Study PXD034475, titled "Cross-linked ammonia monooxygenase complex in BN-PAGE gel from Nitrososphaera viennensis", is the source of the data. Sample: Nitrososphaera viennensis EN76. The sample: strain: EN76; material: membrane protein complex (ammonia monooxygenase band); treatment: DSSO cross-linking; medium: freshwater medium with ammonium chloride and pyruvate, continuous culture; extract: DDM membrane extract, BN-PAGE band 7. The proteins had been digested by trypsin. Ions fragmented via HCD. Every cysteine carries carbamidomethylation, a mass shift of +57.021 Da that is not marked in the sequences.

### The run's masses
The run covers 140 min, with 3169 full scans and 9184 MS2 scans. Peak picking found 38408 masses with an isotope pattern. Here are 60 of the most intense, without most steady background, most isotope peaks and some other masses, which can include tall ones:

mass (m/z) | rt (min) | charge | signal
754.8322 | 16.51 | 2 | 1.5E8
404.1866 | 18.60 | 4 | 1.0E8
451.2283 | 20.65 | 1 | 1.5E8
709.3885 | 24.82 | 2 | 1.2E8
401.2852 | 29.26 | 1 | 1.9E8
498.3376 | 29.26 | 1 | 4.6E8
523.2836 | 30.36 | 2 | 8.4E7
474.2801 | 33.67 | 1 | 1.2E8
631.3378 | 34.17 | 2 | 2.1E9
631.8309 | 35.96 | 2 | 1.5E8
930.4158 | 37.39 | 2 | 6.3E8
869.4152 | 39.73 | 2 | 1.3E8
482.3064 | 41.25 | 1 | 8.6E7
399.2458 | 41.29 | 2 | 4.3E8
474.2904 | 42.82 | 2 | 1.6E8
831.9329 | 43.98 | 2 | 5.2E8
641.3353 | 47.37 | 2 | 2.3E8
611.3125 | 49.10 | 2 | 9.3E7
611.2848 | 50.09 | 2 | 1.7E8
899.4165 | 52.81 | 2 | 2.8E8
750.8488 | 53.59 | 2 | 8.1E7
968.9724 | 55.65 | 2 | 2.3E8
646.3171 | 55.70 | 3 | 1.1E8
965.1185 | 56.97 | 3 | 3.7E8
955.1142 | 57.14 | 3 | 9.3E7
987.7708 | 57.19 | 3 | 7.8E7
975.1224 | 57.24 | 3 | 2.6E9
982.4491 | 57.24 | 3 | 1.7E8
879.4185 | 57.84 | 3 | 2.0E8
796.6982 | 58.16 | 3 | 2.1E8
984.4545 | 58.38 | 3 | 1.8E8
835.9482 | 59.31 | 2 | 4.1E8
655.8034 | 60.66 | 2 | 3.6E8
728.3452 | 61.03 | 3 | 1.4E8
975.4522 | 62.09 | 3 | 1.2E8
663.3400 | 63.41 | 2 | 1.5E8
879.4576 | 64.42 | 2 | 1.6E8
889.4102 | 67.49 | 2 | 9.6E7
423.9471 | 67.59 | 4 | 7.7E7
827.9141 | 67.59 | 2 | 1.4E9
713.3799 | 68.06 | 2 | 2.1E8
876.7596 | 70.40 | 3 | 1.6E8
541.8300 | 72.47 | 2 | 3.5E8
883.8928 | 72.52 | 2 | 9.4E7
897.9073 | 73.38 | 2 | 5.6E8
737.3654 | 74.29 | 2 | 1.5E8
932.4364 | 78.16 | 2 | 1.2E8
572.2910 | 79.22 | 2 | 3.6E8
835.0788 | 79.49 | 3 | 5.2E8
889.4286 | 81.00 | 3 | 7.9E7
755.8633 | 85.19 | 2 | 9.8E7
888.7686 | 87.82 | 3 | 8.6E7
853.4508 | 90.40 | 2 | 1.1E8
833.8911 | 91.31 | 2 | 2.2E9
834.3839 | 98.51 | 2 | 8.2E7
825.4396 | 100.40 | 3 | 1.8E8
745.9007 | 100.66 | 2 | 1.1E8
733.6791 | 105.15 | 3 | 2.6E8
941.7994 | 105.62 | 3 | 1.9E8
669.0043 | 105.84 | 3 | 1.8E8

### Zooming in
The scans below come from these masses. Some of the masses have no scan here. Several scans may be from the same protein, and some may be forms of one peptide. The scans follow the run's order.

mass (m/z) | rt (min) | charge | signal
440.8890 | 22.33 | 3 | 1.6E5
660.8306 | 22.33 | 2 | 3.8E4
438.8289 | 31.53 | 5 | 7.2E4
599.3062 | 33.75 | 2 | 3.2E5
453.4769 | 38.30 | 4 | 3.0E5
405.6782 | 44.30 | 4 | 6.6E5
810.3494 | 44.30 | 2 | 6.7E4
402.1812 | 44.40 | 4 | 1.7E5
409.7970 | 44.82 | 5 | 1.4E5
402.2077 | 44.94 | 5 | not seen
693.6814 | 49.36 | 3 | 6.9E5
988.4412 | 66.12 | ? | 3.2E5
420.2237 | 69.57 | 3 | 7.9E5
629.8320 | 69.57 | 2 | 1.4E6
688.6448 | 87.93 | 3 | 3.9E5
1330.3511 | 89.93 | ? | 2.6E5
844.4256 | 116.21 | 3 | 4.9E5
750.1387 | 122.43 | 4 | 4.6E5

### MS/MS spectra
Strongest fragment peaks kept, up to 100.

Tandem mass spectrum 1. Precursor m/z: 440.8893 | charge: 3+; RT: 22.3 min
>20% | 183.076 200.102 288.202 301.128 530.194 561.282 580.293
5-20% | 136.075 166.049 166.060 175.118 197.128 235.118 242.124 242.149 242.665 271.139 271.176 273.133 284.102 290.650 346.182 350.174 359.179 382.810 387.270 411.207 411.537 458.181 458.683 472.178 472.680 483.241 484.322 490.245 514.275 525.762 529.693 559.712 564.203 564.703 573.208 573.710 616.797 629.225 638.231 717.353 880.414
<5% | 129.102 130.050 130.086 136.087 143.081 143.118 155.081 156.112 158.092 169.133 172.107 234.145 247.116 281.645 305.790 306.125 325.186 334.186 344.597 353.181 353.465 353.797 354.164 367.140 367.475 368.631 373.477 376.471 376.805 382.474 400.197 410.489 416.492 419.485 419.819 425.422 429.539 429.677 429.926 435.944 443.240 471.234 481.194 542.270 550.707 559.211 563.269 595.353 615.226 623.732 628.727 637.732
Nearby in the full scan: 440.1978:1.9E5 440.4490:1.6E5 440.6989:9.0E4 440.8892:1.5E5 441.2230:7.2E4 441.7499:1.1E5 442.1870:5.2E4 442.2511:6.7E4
Putative IDs:
1. AQAAVYHPHGGGR (0.99)
Peaks accounted for:
ion	m/z
immonium Y	136.075
internal AA	143.081
y1-NH3	158.092
a2	172.107
y1	175.118
b2-NH3	183.076
b2	200.102
internal HP	235.118
y5++	242.124
internal AAV	242.149
b3	271.139
internal YH-CO	273.133
y6++	290.650
internal YH	301.128
y4	346.182
y7++	359.179
internal VYH	400.197
internal AVYH	471.234
y5	483.241
y9++	490.245
y10++	525.762
y11++	561.282
y6-NH3	563.269
y6	580.293
y12-NH3++	616.797
y7	717.353
y8	880.414

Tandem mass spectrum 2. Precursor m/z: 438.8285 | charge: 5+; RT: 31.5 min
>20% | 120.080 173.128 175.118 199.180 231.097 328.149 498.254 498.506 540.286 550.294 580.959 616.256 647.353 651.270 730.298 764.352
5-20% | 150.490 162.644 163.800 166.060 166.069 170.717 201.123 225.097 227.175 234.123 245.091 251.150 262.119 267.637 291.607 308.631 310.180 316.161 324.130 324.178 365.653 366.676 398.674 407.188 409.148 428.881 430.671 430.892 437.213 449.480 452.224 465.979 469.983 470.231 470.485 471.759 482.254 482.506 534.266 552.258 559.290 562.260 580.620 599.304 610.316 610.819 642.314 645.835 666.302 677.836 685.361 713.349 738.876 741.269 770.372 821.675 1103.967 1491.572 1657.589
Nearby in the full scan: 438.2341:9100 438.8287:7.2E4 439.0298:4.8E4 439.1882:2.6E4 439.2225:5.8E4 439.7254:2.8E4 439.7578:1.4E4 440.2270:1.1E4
Putative IDs:
1. SIIHSLNAAGM(ox)HTRPVQADR (0.99)
Peaks accounted for:
ion	m/z
a2	173.128
y1	175.118
b2	201.123
y12+++	452.224
y8++	471.759
y9++	540.286
y16+++	580.620
y11-CH4SO++	610.316
y11-CH4SO++ iso1	610.819
y11++	642.314
y12-CH4SO++	645.835
y12++	677.836
y6	685.361
y13++	713.349
y14++	770.372

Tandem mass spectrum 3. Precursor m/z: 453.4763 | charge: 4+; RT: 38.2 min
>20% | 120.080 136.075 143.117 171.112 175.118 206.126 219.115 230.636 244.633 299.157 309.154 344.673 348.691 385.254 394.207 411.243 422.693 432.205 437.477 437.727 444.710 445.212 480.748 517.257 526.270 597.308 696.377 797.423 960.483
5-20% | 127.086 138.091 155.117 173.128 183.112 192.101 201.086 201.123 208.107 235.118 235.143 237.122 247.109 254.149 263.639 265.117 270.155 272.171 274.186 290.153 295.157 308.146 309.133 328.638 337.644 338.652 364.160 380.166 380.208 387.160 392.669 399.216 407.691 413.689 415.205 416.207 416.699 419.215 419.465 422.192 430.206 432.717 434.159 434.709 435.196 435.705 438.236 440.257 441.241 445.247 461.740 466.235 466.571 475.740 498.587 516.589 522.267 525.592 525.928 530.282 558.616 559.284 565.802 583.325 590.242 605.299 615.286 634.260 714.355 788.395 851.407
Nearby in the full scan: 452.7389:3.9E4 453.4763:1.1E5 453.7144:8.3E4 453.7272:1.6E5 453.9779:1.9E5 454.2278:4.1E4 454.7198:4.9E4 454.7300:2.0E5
Putative IDs:
1. M(ox)VAPHEAVYTVADHVR (0.99)
Peaks accounted for:
ion	m/z
immonium Y	136.075
y1	175.118
b2-CH4SO	183.112
y3++	206.126
a2	219.115
b2	247.109
b3-CH4SO	254.149
y4++	263.639
y2	274.186
a3	290.153
y5++	299.157
y6++	348.691
internal PHE	364.160
y7++	399.216
y3	411.243
internal APHE	435.196
p-CH4SO++++	437.477
p-CH4SO++++ iso1	437.727
y12+++	466.235
y8++	480.748
y13+++	498.587
y14+++	522.267
y4	526.270
y9++	530.282
y10++	565.802
y5	597.308
y6	696.377
y7	797.423
b8	851.407
y8	960.483

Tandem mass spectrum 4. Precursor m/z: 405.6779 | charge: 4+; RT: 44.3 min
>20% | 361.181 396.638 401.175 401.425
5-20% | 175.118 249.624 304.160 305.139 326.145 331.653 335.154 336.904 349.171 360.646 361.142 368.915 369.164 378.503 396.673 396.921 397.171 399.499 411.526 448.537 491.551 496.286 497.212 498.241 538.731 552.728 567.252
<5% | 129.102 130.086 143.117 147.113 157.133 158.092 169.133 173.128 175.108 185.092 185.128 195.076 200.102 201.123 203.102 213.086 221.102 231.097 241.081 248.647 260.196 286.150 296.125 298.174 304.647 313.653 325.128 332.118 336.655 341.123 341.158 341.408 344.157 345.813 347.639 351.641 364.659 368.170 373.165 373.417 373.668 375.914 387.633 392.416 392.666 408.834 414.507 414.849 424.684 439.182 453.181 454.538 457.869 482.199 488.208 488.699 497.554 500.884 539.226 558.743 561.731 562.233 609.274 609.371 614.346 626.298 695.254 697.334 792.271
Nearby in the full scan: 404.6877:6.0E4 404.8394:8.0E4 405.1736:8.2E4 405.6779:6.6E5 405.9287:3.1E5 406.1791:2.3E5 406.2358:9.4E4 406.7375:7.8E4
Putative IDs:
1. EEEVGLDLAQHGER and a calcium ion in place of two protons (+37.947 Da), position not fixed by the fragments (0.90)
Peaks accounted for:
ion	m/z
internal LA-CO	157.133
y1-NH3	158.092
y1	175.118
internal LA	185.128
internal AQ	200.102
a2	231.097
b2-H2O	241.081
y4++	249.624
y2-H2O	286.150
y2	304.160
y5-H2O++	304.647
y5-NH3++	305.139
y5++	313.653
y12++++	341.158
y12++++ iso1	341.408
y3-NH3	344.157
y6++	349.171
y3	361.181
y13++++	373.417
y13++++ iso1	373.668
y10+++	378.503
p-H2O++++	401.175
p-NH3++++	401.425
y11+++	411.526
y12+++	454.538
y8++	482.199
y13+++	497.554
y4	498.241
y10-NH3++	558.743
y10++	567.252
y5-NH3	609.274
y5	626.298
y6	697.334
b7-H2O	792.271

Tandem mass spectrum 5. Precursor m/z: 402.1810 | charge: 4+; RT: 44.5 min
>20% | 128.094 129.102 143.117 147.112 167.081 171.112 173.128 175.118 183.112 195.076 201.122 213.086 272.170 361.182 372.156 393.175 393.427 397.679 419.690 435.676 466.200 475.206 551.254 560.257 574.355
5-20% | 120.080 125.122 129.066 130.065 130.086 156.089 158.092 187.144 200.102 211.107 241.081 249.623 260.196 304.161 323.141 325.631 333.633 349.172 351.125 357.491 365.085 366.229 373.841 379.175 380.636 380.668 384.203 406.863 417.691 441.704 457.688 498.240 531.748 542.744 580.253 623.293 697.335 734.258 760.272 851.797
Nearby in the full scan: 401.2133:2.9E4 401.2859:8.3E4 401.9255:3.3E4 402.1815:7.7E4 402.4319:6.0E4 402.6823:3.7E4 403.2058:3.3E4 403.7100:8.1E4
Against scan 4, this peptide measures about 13.99 Da lighter. Shared peaks include that scan's y1, y2, y3, y4, y4++, y6 and y6++. Moved by the same mass, divided by the ion's charge: scan 4's y8++ to 475.206, y10++ to 560.257, y10+++ to 373.841, y11+++ to 406.863.
Putative IDs:
1. EEEVGLDLAQHGER + an aluminium ion in place of three protons (+23.958 Da) (site open) (0.90)
Peaks accounted for:
ion	m/z
y1-NH3	158.092
y1	175.118
b2-H2O	241.081
y4++	249.623
y2	304.161
y6++	349.172
y3	361.182
y10+++	373.841
p-H2O++++	397.679
y11+++	406.863
y8-H2O++	466.200
y8++	475.206
y4	498.240
y9++	531.748
y10-H2O++	551.254
y10++	560.257
y6	697.335

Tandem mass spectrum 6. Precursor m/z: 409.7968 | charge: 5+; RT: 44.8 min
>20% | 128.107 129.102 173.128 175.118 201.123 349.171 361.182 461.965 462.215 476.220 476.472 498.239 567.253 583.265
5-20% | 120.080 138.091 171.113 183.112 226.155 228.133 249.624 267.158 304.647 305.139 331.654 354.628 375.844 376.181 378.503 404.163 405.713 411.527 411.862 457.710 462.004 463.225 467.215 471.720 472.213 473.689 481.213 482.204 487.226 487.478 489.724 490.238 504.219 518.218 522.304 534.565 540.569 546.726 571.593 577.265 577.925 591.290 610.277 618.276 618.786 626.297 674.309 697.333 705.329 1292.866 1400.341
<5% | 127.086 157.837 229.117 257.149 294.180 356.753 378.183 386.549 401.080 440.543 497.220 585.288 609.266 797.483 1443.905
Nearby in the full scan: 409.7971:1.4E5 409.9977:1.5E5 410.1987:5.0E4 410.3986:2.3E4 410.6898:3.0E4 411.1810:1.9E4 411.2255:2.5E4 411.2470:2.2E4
Relative to scan 4, this peptide measures about 425.27 Da heavier. Recurring here: scan 4's y4++, y5, y6, y6++, y8++, y10++, y10+++ and y11+++.
Putative IDs:
1. VTPKEEEVGLDLAQHGER and a calcium ion in place of two protons (+37.947 Da), position not fixed by the fragments (0.90)
Peaks accounted for:
ion	m/z
a2	173.128
y1	175.118
b2-H2O	183.112
b2	201.123
y4++	249.624
y5-H2O++	304.647
y5-NH3++	305.139
y6++	349.171
y3	361.182
y10+++	378.503
y7++	405.713
y11+++	411.527
y11+++ iso1	411.862
y8-NH3++	473.689
y4-NH3	481.213
y8++	482.204
y4	498.239
y14+++	540.569
y10++	567.253
y15+++	583.265
y5-NH3	609.266
b11++	618.276
y5	626.297
y6	697.333

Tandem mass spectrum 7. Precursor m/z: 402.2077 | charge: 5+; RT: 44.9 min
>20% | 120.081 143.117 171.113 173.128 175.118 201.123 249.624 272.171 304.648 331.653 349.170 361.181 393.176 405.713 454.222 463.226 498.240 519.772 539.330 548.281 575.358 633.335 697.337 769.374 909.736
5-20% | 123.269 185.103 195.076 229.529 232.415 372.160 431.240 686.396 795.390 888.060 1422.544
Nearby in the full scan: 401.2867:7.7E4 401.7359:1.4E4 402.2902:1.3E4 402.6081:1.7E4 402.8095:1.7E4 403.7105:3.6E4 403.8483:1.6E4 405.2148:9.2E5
Compared with scan 6, this peptide measures about 37.95 Da lighter. Shared peaks include scan 6's b2, y1, y3, y4, y4++, y6, y6++ and y7++. Shifted by that mass, divided by the ion's charge: scan 6's y8++ to 463.226, y10++ to 548.281.
Putative IDs:
1. VTPKEEEVGLDLAQHGER (0.99)
Peaks accounted for:
ion	m/z
internal GL-CO	143.117
internal GL	171.113
a2	173.128
y1	175.118
b2	201.123
y4++	249.624
y5-H2O++	304.648
y6++	349.170
y3	361.181
y7++	405.713
y8-H2O++	454.222
y8++	463.226
y4	498.240
y9++	519.772
y10++	548.281
y6	697.337
b7-H2O	795.390

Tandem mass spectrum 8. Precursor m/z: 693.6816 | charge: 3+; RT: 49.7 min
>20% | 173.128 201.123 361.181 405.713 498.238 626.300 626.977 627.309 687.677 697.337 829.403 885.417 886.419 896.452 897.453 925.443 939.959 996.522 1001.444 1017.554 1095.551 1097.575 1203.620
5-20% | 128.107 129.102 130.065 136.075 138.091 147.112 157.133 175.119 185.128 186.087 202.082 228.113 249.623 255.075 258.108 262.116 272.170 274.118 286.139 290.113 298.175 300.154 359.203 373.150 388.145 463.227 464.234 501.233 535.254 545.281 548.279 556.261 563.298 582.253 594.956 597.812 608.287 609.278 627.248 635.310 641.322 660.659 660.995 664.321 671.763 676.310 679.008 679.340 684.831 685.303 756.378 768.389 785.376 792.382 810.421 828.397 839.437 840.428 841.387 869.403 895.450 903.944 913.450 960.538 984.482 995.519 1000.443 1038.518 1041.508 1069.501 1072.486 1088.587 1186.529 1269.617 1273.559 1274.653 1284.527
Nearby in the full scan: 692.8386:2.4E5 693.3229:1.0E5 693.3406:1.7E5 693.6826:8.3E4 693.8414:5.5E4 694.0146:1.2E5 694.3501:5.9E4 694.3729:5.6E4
Putative IDs: not identified

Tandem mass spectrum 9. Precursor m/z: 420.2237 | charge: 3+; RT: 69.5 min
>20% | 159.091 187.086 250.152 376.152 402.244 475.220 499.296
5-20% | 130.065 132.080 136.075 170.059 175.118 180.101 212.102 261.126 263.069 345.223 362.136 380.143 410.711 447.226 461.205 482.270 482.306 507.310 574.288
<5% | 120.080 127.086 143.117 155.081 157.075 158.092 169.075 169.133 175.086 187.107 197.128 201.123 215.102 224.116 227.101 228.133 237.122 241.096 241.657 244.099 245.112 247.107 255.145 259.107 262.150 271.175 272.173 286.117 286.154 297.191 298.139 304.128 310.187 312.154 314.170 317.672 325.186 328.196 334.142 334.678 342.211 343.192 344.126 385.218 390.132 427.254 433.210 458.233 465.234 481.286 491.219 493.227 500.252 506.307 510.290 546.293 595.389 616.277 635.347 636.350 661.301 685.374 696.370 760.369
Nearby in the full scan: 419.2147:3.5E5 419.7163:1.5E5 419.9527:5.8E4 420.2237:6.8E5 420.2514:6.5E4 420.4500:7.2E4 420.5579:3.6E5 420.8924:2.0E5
Putative IDs:
1. IM(ox)DVVWPGGIR (0.99)
Peaks accounted for:
ion	m/z
internal PG-CO	127.086
internal PG	155.081
y1-NH3	158.092
immonium W	159.091
y1	175.118
internal DV-CO	187.107
b2-CH4SO	197.128
internal PGG	212.102
internal DV	215.102
internal GGI	228.133
y5++	250.152
b2	261.126
internal M(ox)D	263.069
y2-NH3	271.175
internal VW	286.154
b3-CH4SO	312.154
internal DVV	314.170
internal PGGI	325.186
y3-NH3	328.196
y6-NH3++	334.678
y6++	343.192
y3	345.223
internal M(ox)DV	362.136
b3	376.152
y4-NH3	385.218
y4	402.244
a4	447.226
internal M(ox)DVV	461.205
b4	475.220
y5-NH3	482.270
y5	499.296
internal DVVW	500.252
b5-CH4SO	510.290
a5	546.293
b5	574.288
y6	685.374
b6-CH4SO	696.370
b6	760.369

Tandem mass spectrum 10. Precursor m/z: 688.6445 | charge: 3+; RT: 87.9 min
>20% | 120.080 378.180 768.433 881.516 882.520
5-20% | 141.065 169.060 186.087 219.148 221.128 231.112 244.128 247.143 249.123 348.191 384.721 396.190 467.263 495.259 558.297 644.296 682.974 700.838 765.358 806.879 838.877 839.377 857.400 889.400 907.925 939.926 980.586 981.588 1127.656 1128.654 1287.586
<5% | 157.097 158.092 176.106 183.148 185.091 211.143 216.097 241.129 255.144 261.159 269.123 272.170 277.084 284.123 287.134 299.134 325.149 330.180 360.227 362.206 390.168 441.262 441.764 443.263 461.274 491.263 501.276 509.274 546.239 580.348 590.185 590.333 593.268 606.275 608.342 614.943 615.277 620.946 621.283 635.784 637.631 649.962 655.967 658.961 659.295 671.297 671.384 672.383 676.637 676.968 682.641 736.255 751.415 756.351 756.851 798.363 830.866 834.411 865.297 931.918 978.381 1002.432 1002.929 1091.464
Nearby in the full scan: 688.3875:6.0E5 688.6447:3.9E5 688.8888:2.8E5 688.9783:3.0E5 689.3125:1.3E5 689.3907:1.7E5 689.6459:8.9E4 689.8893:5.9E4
Putative IDs:
1. ANTTM(ox)EIPVLLEENPNPQ and a calcium ion in place of two protons (+37.947 Da), position not fixed by the fragments (0.40)
Peaks accounted for:
ion	m/z
a2	158.092
b2-NH3	169.060
b2	186.087
y2	244.128
b3-H2O	269.123
b3	287.134
y15+++	593.268
p-H2O+++	682.641
p-NH3+++	682.974
y6	736.255
y7	865.297
y8	978.381
y9	1091.464
y11	1287.586

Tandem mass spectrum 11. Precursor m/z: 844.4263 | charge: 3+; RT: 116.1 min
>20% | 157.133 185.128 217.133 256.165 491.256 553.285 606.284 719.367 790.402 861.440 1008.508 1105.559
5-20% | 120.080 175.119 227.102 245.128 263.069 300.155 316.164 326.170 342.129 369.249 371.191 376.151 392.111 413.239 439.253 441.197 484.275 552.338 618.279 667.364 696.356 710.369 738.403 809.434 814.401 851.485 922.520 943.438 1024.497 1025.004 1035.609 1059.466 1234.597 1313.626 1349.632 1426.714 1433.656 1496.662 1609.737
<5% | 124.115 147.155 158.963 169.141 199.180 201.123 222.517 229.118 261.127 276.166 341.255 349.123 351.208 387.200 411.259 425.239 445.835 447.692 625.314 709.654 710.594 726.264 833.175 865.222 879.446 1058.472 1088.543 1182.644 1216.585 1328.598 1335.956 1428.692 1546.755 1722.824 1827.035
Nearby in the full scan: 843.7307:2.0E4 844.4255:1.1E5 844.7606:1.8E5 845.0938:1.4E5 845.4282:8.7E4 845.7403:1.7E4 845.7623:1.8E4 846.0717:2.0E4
Putative IDs:
1. ALAIDPEVLLM(ox)DEPFAALDSQTR (0.99)
Peaks accounted for:
ion	m/z
immonium F	120.080
a2	157.133
y1	175.119
b2	185.128
internal ID-CO	201.123
internal PF-CO	217.133
internal PE	227.102
internal ID	229.118
internal PF	245.128
b3	256.165
internal LM(ox)	261.127
internal M(ox)D	263.069
y2	276.166
internal AID	300.155
internal PFA	316.164
internal IDP	326.170
a4	341.255
internal DPE	342.129
b4	369.249
internal AALD	371.191
internal LM(ox)D	376.151
y3-NH3	387.200
internal M(ox)DE	392.111
internal LAID	413.239
internal PEVL	439.253
internal DPEV	441.197
b5	484.275
y4	491.256
internal PEVLL	552.338
y10++	553.285
y5	606.284
b7	710.369
y6	719.367
y7	790.402
b8	809.434
y8	861.440
b9	922.520
y9	1008.508
y18++	1024.497
y18++ iso1	1025.004
b10	1035.609
y10-NH3	1088.543
y10	1105.559
b11	1182.644
y11-H2O	1216.585
y11	1234.597
y12	1349.632
b13	1426.714
y13	1496.662
y14	1609.737
y15	1722.824

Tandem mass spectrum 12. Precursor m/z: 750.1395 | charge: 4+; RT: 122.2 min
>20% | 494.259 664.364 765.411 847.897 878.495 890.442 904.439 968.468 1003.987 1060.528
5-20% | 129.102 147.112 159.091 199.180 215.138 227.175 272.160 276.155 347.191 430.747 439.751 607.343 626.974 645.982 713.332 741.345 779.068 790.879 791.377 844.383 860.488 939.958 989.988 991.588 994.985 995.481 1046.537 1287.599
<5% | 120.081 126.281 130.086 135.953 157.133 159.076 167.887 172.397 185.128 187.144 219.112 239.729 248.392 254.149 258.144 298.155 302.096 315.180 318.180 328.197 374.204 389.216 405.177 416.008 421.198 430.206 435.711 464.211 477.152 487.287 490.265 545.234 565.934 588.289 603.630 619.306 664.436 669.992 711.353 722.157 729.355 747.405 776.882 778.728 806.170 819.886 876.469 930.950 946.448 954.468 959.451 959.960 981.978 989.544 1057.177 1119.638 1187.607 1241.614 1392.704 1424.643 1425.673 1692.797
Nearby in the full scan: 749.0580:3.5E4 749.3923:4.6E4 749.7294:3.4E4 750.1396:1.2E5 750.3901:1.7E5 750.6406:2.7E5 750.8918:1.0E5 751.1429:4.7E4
Putative IDs:
1. KWDDALDTWGVHGVGGLAGAILTGIFAEK (0.99)
Peaks accounted for:
ion	m/z
immonium F	120.081
y1-H2O	129.102
y1-NH3	130.086
y1	147.112
internal AL-CO	157.133
internal TG	159.076
immonium W	159.091
internal AL	185.128
internal LT-CO	187.144
internal IL-CO	199.180
internal LT	215.138
internal FA	219.112
internal IL	227.175
internal LTG-H2O	254.149
y2-H2O	258.144
internal LTG	272.160
y2	276.155
b2-NH3	298.155
internal DDA	302.096
b2	315.180
internal GIF	318.180
y3	347.191
y7-H2O++	374.204
internal GIFA	389.216
b3	430.206
y8-H2O++	430.747
y8++	439.751
b8-H2O++	464.211
y9-H2O++	487.287
y4	494.259
b4	545.234
y5	607.343
b18+++	626.974
b19+++	645.982
y6	664.364
b6	729.355
b13++	741.345
y7-H2O	747.405
y7	765.411
b23+++	778.728
b23+++ iso1	779.068
b14++	790.879
b14++ iso1	791.377
b7	844.383
b16++	847.897
y8-H2O	860.488
y8	878.495
b17++	904.439
b18-H2O++	930.950
b18++	939.958
b19-NH3++	959.960
b19++	968.468
y9	991.588
b20-H2O++	994.985
b20-NH3++	995.481
b20++	1003.987
b21++	1060.528
y11	1119.638
b11	1287.599
b12	1424.643

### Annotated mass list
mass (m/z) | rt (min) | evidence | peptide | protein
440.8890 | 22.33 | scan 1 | AQAAVYHPHGGGR | rpl2p
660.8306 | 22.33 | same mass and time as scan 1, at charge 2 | AQAAVYHPHGGGR | rpl2p
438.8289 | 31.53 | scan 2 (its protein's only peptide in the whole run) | SIIHSLNAAGM(ox)HTRPVQADR | Putative UPF0142 protein (A0A060HQ07) (rests on one peptide)
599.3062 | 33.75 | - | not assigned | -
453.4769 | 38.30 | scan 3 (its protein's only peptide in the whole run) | M(ox)VAPHEAVYTVADHVR | alaS (rests on one peptide)
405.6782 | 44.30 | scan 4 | EEEVGLDLAQHGER, carrying a calcium ion in place of two protons (+37.947 Da) at an undetermined site | amt1
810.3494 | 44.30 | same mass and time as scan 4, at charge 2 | EEEVGLDLAQHGER with a calcium ion in place of two protons (+37.947 Da) (unlocalised) | amt1
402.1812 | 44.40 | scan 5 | EEEVGLDLAQHGER + an aluminium ion in place of three protons (+23.958 Da) (site open) | amt1
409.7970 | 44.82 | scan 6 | VTPKEEEVGLDLAQHGER, carrying a calcium ion in place of two protons (+37.947 Da) at an undetermined site | amt1
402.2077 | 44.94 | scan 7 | VTPKEEEVGLDLAQHGER | amt1
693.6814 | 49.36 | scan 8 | not assigned | -
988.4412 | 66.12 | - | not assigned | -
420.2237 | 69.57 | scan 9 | IM(ox)DVVWPGGIR | amt1
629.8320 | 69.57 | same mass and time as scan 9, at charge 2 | IM(ox)DVVWPGGIR | amt1
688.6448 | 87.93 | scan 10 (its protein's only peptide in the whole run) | ANTTM(ox)EIPVLLEENPNPQ with a calcium ion in place of two protons (+37.947 Da) (unlocalised) (only a guess) | PDZ domain-containing protein (A0A060HMI8), if the peptide is right (rests on one peptide)
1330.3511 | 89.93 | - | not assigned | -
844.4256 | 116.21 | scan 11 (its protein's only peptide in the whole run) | ALAIDPEVLLM(ox)DEPFAALDSQTR | ABC uptake transporter, ATP-binding protein (A0A060HTU7) (rests on one peptide)
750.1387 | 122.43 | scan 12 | KWDDALDTWGVHGVGGLAGAILTGIFAEK | amt1

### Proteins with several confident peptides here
- Scans 4, 5, 6, 7, 9 and 12: 4 peptides of Ammonium transporter (amt1, A0A060HFT5). These scans cover residues 399-427 and 469-497 of its 502 residues.